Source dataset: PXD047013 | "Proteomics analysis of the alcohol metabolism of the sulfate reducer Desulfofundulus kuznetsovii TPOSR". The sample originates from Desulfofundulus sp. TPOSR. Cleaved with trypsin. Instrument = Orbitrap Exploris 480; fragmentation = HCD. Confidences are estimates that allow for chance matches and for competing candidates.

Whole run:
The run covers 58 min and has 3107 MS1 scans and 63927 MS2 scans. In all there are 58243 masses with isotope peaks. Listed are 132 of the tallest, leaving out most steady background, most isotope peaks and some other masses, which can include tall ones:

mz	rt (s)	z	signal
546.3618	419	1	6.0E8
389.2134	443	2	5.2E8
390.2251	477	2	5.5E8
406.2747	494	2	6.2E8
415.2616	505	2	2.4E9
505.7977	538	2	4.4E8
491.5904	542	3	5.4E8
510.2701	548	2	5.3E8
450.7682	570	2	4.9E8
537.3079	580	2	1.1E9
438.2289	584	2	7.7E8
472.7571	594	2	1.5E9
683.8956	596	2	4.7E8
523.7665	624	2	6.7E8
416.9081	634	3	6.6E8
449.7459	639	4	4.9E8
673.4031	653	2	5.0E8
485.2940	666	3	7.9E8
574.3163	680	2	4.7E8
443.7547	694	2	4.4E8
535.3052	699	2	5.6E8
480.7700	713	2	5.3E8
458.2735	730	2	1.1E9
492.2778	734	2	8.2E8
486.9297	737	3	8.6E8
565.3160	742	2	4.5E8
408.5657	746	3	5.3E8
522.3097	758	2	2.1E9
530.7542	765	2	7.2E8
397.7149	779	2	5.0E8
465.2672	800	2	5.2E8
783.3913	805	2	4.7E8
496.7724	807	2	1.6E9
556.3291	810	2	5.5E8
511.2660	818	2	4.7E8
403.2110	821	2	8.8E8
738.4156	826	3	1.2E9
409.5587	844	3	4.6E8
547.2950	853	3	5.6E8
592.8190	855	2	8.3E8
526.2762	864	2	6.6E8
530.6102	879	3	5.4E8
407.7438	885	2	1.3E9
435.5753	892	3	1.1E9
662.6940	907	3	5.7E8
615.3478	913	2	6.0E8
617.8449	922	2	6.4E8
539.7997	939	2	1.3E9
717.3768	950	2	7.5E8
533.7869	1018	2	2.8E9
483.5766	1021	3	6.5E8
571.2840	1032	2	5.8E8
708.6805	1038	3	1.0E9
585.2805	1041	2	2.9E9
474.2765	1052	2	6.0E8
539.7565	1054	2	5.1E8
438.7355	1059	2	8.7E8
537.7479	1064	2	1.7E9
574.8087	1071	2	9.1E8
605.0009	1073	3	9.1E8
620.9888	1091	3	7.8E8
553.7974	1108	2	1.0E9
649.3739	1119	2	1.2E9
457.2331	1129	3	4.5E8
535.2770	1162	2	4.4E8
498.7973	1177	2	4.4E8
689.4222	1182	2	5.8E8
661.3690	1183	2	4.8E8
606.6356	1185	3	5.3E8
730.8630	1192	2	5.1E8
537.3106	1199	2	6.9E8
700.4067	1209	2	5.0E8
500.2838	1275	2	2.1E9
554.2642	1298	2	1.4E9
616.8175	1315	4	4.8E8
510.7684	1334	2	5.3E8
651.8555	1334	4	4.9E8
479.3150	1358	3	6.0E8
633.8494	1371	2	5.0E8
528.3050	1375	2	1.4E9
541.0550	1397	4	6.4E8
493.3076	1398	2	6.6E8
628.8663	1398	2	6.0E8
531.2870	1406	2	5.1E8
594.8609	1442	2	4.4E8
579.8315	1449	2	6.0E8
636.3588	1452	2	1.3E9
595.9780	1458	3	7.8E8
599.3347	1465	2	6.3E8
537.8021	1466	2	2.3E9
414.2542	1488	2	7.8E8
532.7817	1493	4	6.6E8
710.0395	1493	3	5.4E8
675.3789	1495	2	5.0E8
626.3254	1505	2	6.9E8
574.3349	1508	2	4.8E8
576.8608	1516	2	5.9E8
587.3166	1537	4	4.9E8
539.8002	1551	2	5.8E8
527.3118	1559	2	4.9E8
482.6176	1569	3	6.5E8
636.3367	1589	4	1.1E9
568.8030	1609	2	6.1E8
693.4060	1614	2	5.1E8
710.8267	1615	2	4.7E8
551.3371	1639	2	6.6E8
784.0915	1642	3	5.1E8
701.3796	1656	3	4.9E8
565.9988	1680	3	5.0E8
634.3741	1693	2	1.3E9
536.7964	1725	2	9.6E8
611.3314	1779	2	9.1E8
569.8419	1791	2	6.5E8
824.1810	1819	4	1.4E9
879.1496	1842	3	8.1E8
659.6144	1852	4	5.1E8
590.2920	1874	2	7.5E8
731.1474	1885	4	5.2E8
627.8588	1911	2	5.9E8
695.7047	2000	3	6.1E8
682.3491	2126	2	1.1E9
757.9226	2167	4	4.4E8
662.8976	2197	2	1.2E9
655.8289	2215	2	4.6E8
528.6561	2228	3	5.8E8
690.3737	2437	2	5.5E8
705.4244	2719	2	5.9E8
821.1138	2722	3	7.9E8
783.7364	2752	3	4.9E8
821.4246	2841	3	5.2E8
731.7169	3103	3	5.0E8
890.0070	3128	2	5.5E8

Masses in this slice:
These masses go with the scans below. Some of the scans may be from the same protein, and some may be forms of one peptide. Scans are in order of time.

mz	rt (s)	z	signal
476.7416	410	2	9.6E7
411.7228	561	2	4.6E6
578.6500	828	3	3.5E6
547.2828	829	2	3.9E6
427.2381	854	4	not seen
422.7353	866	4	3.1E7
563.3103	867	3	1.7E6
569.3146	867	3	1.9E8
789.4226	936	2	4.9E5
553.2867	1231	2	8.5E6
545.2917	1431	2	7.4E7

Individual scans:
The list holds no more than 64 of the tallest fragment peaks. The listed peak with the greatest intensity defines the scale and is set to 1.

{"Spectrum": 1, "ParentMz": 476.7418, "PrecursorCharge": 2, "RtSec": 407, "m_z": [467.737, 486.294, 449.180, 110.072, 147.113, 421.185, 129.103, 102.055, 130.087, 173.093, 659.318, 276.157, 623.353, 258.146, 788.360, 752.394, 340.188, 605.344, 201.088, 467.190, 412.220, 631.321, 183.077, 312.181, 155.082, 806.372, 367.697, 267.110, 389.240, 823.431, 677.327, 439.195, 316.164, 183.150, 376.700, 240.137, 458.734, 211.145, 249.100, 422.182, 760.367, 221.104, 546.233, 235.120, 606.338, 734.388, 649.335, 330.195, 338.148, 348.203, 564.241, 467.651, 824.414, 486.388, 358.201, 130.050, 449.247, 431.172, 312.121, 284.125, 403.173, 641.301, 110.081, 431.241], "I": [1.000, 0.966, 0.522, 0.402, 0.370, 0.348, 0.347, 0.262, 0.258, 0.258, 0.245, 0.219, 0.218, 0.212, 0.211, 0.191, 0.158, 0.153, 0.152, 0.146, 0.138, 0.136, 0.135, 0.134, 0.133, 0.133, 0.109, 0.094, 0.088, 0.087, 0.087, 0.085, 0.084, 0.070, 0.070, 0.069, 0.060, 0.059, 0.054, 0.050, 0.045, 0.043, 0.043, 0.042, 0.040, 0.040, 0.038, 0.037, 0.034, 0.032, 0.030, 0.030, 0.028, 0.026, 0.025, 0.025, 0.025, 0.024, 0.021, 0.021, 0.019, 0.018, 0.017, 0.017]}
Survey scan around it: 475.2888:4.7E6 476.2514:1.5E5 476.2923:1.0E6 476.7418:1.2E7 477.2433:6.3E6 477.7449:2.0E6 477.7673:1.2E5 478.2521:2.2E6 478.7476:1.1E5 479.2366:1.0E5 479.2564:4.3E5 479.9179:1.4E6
Candidate peptides:
#1 EAEHPIEK (high, 99%)
Ions assigned: y1 +K = 147.11, y2 +E = 276.16, y3 +I = 389.24, y4 +P = 486.29, y5 +H = 623.35, y5(2+) = 312.18, y6 +E = 752.39, y6(2+) = 376.70, y7 +A = 823.43, y7(2+) = 412.22, b2 +EA = 201.09, b4 +EH = 467.19, b5 +P = 564.24, b6 +I = 677.33, b7 +E = 806.37, y1-H2O = 129.10, y1-NH3 = 130.09, y2-H2O = 258.15, y5-H2O = 605.34, y6-H2O = 734.39, y6-H2O(2+) = 367.70, b2-H2O = 183.08, b3-H2O = 312.12, b4-H2O = 449.18, b5-H2O = 546.23, b6-H2O = 659.32, b7-H2O = 788.36, a1 = 102.06, a2 = 173.09, a4 = 439.20, a6 = 649.34, parent-H2O(2+) = 467.74, int PI-CO = 183.15, int PI = 211.15, int HP = 235.12, int EH-H2O = 249.10, int EH = 267.11, int AEH = 338.15, int PIE = 340.19, int HPI = 348.20, imm(H) = 110.07

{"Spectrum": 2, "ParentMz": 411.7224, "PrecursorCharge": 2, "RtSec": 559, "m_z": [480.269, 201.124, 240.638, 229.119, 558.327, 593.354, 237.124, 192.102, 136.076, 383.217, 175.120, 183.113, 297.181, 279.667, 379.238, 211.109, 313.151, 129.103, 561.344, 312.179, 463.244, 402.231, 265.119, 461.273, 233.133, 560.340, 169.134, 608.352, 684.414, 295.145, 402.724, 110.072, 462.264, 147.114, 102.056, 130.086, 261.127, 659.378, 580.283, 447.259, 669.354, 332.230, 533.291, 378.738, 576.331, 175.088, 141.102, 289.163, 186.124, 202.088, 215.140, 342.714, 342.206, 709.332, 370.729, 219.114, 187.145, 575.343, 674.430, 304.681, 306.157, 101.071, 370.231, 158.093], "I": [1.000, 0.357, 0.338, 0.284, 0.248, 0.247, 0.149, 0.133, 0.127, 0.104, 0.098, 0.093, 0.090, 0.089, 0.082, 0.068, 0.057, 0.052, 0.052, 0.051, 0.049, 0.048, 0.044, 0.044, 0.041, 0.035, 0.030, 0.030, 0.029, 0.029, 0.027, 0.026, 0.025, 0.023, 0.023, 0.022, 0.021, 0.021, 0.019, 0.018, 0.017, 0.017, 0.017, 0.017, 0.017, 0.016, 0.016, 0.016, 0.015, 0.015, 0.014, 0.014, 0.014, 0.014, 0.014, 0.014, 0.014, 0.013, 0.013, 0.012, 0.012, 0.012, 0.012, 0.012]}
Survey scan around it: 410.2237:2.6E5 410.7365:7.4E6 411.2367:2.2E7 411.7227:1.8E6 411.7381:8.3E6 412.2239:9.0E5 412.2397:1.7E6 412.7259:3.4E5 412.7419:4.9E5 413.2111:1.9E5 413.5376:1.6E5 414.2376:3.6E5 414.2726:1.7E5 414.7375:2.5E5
Candidate peptides:
#1 YTPSQVK (medium, 65%)
Ions assigned: y1 +K = 147.11, y4 +SQV = 461.27, y5 +P = 558.33, y5(2+) = 279.67, y6 +T = 659.38, b2 +YT = 265.12, y1-H2O = 129.10, y1-NH3 = 130.09, a2 = 237.12, imm(Q) = 101.07, imm(Y) = 136.08

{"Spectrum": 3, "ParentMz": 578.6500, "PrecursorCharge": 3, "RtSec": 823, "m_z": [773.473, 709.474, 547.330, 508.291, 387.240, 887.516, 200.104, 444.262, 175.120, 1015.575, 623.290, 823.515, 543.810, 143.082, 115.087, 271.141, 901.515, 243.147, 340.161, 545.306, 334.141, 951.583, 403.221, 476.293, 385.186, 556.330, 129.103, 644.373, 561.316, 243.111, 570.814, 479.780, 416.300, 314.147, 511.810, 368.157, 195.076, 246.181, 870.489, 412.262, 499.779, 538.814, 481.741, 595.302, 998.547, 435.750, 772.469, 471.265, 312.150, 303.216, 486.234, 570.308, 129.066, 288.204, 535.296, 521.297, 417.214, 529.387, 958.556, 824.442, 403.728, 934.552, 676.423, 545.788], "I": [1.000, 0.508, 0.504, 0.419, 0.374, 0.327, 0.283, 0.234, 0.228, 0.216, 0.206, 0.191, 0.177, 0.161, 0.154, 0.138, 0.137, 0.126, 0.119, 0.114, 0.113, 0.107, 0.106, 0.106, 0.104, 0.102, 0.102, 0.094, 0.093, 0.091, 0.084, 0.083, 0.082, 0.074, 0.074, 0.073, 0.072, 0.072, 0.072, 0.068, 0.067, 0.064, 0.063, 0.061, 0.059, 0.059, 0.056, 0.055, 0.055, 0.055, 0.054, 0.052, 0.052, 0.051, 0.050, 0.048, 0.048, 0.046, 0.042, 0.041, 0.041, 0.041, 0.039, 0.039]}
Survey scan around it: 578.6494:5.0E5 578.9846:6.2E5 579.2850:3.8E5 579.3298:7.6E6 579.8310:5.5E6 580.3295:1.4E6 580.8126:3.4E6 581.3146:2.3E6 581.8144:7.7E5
Candidate peptides:
#1 REAEHPIEKVGAELR (high, 99%)
Ions assigned: y1 +R = 175.12, y2 +L = 288.20, y5 +GAE = 545.31, y6 +V = 644.37, y7 +K = 772.47, y8 +E = 901.52, y10(2+) +PI = 556.33, b4 = 486.23, b5 +H = 623.29, b5(2+) = 312.15, b7(2+) +PI = 417.21, b8(2+) +E = 481.74, b9(2+) +K = 545.79, y10-H2O(2+) = 547.33, b3-NH3 = 340.16

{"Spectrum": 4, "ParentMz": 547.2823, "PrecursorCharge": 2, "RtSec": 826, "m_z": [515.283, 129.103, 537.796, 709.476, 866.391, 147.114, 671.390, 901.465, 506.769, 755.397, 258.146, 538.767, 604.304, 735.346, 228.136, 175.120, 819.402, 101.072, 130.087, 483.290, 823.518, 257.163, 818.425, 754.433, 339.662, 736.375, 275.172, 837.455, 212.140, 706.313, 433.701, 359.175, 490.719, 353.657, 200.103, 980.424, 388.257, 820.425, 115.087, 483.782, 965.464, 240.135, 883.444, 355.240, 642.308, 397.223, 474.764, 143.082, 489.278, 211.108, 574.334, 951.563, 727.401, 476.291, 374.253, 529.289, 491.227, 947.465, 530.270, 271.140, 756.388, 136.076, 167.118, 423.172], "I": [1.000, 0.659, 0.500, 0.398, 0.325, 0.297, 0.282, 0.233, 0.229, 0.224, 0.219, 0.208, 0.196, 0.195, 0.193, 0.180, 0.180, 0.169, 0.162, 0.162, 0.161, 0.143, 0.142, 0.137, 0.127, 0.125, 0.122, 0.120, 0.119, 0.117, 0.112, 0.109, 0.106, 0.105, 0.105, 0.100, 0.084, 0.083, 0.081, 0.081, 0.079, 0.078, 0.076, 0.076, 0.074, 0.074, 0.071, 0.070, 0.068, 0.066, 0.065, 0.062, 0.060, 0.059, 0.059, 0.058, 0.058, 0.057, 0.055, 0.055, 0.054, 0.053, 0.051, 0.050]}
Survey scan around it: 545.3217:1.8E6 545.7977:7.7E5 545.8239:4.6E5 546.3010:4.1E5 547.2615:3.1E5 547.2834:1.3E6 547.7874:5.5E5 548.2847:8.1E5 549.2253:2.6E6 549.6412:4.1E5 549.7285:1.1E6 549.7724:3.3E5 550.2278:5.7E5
Candidate peptides:
#1 KM[+15.9949]M[+15.9949]PWLQK (high, 99%)
Ions assigned: y1 +K = 147.11, y2 +Q = 275.17, y3 +L = 388.26, y4 +W = 574.33, y5 +P = 671.39, y6 +M[+15.9949] = 818.43, y7 +M[+15.9949] = 965.46, b3 +KM[+15.9949]M[+15.9949] = 423.17, b5 +PW = 706.31, b5(2+) = 353.66, b6 +L = 819.40, b7 +Q = 947.47, y1-H2O = 129.10, y1-NH3 = 130.09, y2-H2O = 257.16, y2-NH3 = 258.15, y7-CH4SO = 901.47, b2-CH4SO = 212.14, b3-CH4SO = 359.18, b5-CH4SO = 642.31, b6-CH4SO = 755.40, parent-CH4SO(2+) = 515.28, parent-NH3(2+) = 538.77, int PWL = 397.22, imm(Q) = 101.07

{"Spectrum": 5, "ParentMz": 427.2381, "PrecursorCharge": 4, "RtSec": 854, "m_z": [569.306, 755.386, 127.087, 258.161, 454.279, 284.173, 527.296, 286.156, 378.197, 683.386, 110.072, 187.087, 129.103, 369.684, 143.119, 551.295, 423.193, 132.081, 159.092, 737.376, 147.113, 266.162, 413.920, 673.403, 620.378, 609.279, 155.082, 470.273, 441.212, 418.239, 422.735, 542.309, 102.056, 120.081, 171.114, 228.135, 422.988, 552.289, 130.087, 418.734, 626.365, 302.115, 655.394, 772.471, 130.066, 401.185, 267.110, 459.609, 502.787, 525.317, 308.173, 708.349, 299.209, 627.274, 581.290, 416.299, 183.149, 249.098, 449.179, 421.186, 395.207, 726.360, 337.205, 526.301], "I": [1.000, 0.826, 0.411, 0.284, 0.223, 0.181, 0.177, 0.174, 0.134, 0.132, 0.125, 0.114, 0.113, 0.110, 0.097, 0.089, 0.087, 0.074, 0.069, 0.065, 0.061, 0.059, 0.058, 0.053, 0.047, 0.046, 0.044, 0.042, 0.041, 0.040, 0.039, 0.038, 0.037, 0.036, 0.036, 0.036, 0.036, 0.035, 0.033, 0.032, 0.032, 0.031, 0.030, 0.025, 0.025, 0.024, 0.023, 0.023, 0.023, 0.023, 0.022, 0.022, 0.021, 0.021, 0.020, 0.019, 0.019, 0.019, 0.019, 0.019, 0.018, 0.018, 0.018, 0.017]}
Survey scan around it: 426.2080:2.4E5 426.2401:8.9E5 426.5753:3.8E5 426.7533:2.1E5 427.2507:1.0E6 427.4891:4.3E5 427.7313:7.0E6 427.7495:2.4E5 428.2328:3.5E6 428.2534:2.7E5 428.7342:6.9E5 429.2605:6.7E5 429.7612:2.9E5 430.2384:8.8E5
Candidate peptides:
#1 EAEHPIEKVGAELRK (high, 99%)
Ions assigned: y1 +K = 147.11, y3 +LR = 416.30, y6 +GAE = 673.40, y6(2+) = 337.21, y7 +V = 772.47, y7(3+) = 258.16, y11(2+) = 620.38, y11(3+) = 413.92, y12(3+) +H = 459.61, y14(3+) +AE = 526.30, y1-H2O = 129.10, y1-NH3 = 130.09, y6-H2O = 655.39, b4-H2O = 449.18, a1 = 102.06, parent-H2O(4+) = 422.74, imm(H) = 110.07, parent-H2O(4+) 13C = 422.99

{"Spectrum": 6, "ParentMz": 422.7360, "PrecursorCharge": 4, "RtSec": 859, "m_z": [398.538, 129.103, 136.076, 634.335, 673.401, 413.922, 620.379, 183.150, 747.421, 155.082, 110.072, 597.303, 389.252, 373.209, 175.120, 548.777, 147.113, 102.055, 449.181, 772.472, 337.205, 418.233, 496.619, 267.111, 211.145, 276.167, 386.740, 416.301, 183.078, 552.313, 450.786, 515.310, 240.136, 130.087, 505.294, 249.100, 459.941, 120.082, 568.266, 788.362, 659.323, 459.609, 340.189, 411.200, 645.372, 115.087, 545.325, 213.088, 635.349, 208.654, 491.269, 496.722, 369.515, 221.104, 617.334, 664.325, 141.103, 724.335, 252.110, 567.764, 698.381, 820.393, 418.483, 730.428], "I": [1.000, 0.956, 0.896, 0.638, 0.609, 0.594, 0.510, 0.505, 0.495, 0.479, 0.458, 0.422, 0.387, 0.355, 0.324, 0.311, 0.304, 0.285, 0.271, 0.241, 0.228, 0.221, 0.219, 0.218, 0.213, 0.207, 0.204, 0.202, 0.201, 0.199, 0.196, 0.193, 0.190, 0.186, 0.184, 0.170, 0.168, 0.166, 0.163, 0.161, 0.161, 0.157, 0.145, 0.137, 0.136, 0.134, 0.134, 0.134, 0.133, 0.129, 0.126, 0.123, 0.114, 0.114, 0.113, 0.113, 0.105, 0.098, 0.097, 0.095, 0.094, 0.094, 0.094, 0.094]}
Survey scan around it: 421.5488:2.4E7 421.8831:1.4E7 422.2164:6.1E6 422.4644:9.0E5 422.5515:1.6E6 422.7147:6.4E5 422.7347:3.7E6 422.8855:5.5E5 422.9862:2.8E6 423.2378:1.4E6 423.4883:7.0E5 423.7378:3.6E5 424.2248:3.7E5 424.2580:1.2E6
Compared with scan 5, this peptide measures about 18.01 Da lighter. Recurring here: scan 5's y1, y3, y6, y6(2+), y7, y11(2+), y11(3+) and y12(3+).
Candidate peptides:
#1 [-18.0106]-EAEHPIEKVGAELRK (medium, 65%)
Ions assigned: y1 +K = 147.11, y3 +LR = 416.30, y3(2+) = 208.65, y6 +GAE = 673.40, y6(2+) = 337.21, y7 +V = 772.47, y7(2+) = 386.74, y8(2+) +K = 450.79, y9(2+) +E = 515.31, y11(2+) +PI = 620.38, y11(3+) = 413.92, y12(3+) +H = 459.61, b2 +[-18.0106]-EA = 183.08, b4 +EH = 449.18, b6 +PI = 659.32, b7 +E = 788.36, y1-H2O = 129.10, y1-NH3 = 130.09, a2 = 155.08, parent-H2O(4+) = 418.23, parent-NH3(4+) = 418.48, int PIE = 340.19, imm(E) = 102.06, imm(H) = 110.07, y12(3+) 13C = 459.94

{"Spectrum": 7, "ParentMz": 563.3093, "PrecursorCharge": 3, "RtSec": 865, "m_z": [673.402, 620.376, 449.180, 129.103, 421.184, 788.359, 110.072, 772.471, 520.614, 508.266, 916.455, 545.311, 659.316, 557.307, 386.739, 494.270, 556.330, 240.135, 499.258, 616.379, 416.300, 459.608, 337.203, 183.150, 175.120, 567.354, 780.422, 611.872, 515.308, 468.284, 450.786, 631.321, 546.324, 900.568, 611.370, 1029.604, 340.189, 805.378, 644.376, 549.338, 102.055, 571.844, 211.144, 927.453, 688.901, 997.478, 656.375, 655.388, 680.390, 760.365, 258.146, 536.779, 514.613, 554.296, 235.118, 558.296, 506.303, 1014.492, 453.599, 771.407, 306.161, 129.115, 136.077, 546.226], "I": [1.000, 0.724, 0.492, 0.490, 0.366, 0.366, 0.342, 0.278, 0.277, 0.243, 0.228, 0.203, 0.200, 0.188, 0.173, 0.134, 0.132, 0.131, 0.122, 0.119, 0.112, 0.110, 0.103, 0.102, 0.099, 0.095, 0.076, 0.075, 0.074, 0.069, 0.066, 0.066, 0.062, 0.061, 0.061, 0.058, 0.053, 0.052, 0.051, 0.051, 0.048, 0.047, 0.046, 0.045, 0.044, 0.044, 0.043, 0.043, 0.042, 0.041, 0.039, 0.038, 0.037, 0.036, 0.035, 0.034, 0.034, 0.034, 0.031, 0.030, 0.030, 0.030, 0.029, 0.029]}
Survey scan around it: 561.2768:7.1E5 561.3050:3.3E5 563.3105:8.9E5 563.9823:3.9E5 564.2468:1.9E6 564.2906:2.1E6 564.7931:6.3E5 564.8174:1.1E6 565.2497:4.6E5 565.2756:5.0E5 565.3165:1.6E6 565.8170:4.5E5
Relative to scan 5, this peptide measures about 18.02 Da lighter. Recurring here: scan 5's y3, y6, y6(2+), y7, y11(2+) and y12(3+).
Candidate peptides:
#1 [-18.0106]-EAEHPIEKVGAELRK (medium, 75%)
Ions assigned: y3 +LRK = 416.30, y5 +AE = 616.38, y6 +G = 673.40, y6(2+) = 337.20, y7 +V = 772.47, y7(2+) = 386.74, y8 +K = 900.57, y8(2+) = 450.79, y9 +E = 1029.60, y9(2+) = 515.31, y10(2+) +I = 571.84, y11(2+) +P = 620.38, y12(2+) +H = 688.90, y12(3+) = 459.61, b4 = 449.18, b6 +PI = 659.32, b7 +E = 788.36, b8 +K = 916.46, b9(2+) +V = 508.27, b10(2+) +G = 536.78, b14(2+) = 771.41, y1-H2O = 129.10, y6-H2O = 655.39, y6-NH3 = 656.38, y9-H2O(2+) = 506.30, y11-H2O(2+) = 611.37, y12-NH3(2+) = 680.39, b9-H2O(2+) = 499.26, a4 = 421.18, a6 = 631.32, a7 = 760.37, parent-H2O(3+) = 557.31, int PI-CO = 183.15, int PI = 211.14, int HP = 235.12, int EK-H2O = 240.14, int EK = 258.15, int PIE = 340.19, int PIEK = 468.28, int PIEKV = 567.35, imm(E) = 102.06, imm(H) = 110.07, imm(R) = 129.12, y11-H2O(2+) 13C = 611.87

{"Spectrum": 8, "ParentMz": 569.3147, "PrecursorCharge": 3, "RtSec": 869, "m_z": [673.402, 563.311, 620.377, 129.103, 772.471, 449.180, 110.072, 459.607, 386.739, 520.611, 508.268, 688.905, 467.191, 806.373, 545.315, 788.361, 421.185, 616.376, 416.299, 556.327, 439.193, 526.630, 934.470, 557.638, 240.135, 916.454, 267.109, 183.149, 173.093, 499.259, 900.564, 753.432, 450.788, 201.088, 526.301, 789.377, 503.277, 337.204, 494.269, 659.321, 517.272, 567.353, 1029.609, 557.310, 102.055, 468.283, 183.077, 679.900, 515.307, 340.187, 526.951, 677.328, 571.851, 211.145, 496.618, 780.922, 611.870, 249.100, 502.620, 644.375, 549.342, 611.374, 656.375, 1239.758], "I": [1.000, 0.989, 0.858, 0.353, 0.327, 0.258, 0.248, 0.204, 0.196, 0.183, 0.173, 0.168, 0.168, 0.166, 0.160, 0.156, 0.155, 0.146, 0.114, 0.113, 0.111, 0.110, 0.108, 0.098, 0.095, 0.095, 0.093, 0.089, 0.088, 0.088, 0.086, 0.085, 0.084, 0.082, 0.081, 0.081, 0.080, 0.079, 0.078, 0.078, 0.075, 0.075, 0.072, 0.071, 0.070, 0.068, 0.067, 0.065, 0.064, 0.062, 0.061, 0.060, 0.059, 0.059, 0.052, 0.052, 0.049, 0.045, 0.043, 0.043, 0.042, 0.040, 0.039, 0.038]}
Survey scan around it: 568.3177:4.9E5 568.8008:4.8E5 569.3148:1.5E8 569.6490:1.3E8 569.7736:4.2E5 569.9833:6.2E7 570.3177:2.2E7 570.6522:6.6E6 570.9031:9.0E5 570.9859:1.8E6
The same neutral mass as scan 5, at another charge and at about the same time. Shared peaks include that scan's y3, y6, y6(2+), y7, y11(2+), y12(3+) and y14(3+).
Candidate peptides:
#1 EAEHPIEKVGAELRK (high, 99%)
Ions assigned: y3 +LRK = 416.30, y5 +AE = 616.38, y6 +G = 673.40, y6(2+) = 337.20, y7 +V = 772.47, y7(2+) = 386.74, y8 +K = 900.56, y8(2+) = 450.79, y9 +E = 1029.61, y9(2+) = 515.31, y10(2+) +I = 571.85, y11 +P = 1239.76, y11(2+) = 620.38, y12(2+) +H = 688.91, y12(3+) = 459.61, y13(2+) +E = 753.43, y13(3+) = 502.62, y14(3+) +A = 526.30, b2 +EA = 201.09, b4 +EH = 467.19, b6 +PI = 677.33, b7 +E = 806.37, b8 +K = 934.47, b9(2+) +V = 517.27, y1-H2O = 129.10, y6-NH3 = 656.38, y11-H2O(2+) = 611.37, y11-NH3(2+) = 611.87, y12-H2O(2+) = 679.90, b2-H2O = 183.08, b4-H2O = 449.18, b6-H2O = 659.32, b7-H2O = 788.36, b8-H2O = 916.45, b9-H2O(2+) = 508.27, a1 = 102.06, a2 = 173.09, a4 = 439.19, parent-H2O(3+) = 563.31, int PI-CO = 183.15, int PI = 211.15, int EH-H2O = 249.10, int EH = 267.11, int PIE = 340.19, int PIEK = 468.28, int PIEKV = 567.35, imm(H) = 110.07, y14(3+) 13C = 526.63

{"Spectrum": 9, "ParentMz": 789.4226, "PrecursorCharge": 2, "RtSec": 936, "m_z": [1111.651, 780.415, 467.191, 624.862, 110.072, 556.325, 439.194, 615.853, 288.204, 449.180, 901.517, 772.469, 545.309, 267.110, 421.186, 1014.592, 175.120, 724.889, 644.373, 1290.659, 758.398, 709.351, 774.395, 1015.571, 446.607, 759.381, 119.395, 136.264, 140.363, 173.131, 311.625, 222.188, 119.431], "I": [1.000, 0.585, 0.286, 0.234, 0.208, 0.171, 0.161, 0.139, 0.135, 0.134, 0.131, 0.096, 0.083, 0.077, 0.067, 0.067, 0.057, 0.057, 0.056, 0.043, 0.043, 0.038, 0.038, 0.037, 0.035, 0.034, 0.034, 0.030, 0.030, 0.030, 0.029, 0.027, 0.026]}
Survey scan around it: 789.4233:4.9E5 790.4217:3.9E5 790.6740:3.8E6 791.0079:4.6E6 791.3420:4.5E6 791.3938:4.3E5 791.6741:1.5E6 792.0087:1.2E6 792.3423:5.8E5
Compared with scan 8, this peptide measures about 128.09 Da lighter. The peaks in common include scan 8's b4. Moved by the same mass: that scan's y3 to 288.20 (y2 here), y6 to 545.31 (y5 here), y7 to 644.37 (y6 here), y8 to 772.47 (y7 here), y9 to 901.52 (y8 here).
Candidate peptides:
#1 EAEHPIEKVGAELR (high, 99%)
Ions assigned: y1 +R = 175.12, y2 +L = 288.20, y5 +GAE = 545.31, y6 +V = 644.37, y7 +K = 772.47, y8 +E = 901.52, y9 +I = 1014.59, y10 +P = 1111.65, y10(2+) = 556.33, y11(2+) +H = 624.86, y13(2+) +AE = 724.89, b4 = 467.19, y11-H2O(2+) = 615.85, b4-H2O = 449.18, a4 = 439.19, parent-H2O(2+) = 780.42, int EH = 267.11, imm(H) = 110.07

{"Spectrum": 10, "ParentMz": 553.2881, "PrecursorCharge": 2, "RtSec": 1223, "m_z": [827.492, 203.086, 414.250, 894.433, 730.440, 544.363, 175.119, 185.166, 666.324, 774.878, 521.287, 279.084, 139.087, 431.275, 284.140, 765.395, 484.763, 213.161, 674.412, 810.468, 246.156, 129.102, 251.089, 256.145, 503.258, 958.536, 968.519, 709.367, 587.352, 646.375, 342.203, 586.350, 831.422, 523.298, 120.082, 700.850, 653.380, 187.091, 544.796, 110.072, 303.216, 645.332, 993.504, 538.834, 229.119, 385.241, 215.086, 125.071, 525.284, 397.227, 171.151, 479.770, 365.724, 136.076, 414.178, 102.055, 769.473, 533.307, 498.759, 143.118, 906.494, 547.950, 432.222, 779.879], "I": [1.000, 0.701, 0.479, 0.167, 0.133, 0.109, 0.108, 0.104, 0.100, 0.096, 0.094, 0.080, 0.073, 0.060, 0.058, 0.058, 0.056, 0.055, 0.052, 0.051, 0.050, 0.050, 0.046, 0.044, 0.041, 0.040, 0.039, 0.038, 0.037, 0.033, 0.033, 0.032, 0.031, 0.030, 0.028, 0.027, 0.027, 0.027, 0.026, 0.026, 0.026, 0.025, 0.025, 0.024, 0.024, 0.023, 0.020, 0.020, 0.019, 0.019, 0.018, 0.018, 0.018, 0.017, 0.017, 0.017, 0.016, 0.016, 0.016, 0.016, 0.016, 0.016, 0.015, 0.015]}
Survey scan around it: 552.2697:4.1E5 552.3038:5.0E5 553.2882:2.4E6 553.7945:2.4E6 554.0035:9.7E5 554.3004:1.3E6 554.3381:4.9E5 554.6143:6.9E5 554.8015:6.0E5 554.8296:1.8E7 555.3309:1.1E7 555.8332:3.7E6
Candidate peptides:
#1 M[+15.9949]MPWLQKR (high, 99%)
Ions assigned: y1 +R = 175.12, y2 +K = 303.22, y3 +Q = 431.28, y4 +L = 544.36, y5 +W = 730.44, y5(2+) = 365.72, y6 +P = 827.49, y6(2+) = 414.25, y7 +M = 958.54, y7(2+) = 479.77, b2 +M[+15.9949]M = 279.08, y6-NH3 = 810.47, b2-CH4SO = 215.09, a2 = 251.09, parent-CH4SO(2+) = 521.29, int PW-CO = 256.15, int PW = 284.14, int PWL = 397.23, int PWLQ = 525.28, int PWLQK = 653.38

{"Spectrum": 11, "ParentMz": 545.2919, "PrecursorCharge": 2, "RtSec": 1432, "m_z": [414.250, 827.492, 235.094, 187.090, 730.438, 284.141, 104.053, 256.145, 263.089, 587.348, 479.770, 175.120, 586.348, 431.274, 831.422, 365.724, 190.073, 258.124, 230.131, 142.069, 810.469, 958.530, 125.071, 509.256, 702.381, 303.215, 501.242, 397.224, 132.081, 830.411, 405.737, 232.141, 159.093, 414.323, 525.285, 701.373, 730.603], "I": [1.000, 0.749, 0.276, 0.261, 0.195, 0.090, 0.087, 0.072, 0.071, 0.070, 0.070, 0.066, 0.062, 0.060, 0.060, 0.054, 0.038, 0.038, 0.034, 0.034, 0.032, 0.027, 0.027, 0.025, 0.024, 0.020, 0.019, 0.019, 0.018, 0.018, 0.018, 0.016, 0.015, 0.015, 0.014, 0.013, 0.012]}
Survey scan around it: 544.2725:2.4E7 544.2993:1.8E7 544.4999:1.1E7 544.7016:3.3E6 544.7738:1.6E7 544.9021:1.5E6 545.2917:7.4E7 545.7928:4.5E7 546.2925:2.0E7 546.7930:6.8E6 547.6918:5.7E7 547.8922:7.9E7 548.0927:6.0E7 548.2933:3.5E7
Against scan 10, this peptide measures about 15.99 Da lighter. Shared peaks include that scan's y2, y3, y5, y5(2+), y6, y6(2+), y7 and y7(2+). Shifted by that mass: scan 10's b2 to 263.09.
Candidate peptides:
#1 MMPWLQKR (high, 99%)
Ions assigned: y1 +R = 175.12, y2 +K = 303.22, y3 +Q = 431.27, y5 +WL = 730.44, y5(2+) = 365.72, y6 +P = 827.49, y6(2+) = 414.25, y7 +M = 958.53, y7(2+) = 479.77, b2 +MM = 263.09, y6-NH3 = 810.47, y6-NH3(2+) = 405.74, a2 = 235.09, int PW-CO = 256.15, int PW = 284.14, int PWL = 397.22, int PWLQ = 525.29, imm(M) = 104.05, imm(W) = 159.09

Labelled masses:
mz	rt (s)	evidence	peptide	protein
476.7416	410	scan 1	EAEHPIEK	ilvC
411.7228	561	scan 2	YTPSQVK (uncertain)	DUF3866 domain-containing protein (A0A1M6I7I0), if the peptide is right
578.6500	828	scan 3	REAEHPIEKVGAELR	ilvC
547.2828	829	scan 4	KM[+15.9949]M[+15.9949]PWLQK	ilvC
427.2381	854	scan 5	EAEHPIEKVGAELRK	ilvC
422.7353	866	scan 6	[-18.0106]-EAEHPIEKVGAELRK (uncertain)	ilvC, if the peptide is right
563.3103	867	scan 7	[-18.0106]-EAEHPIEKVGAELRK (uncertain)	ilvC, if the peptide is right
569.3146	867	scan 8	EAEHPIEKVGAELRK	ilvC
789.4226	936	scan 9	EAEHPIEKVGAELR	ilvC
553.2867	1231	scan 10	M[+15.9949]MPWLQKR	ilvC
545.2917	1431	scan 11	MMPWLQKR	ilvC

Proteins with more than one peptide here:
- Scans 1, 3, 4, 5, 8, 9, 10 and 11: 6 peptides of Ketol-acid reductoisomerase (NADP(+)) (ilvC, A0A1M6E5V0, Desulfofundulus thermosubterraneus). These scans cover residues 308-331 of its 331 residues. Scans 6 and 7 may belong here too.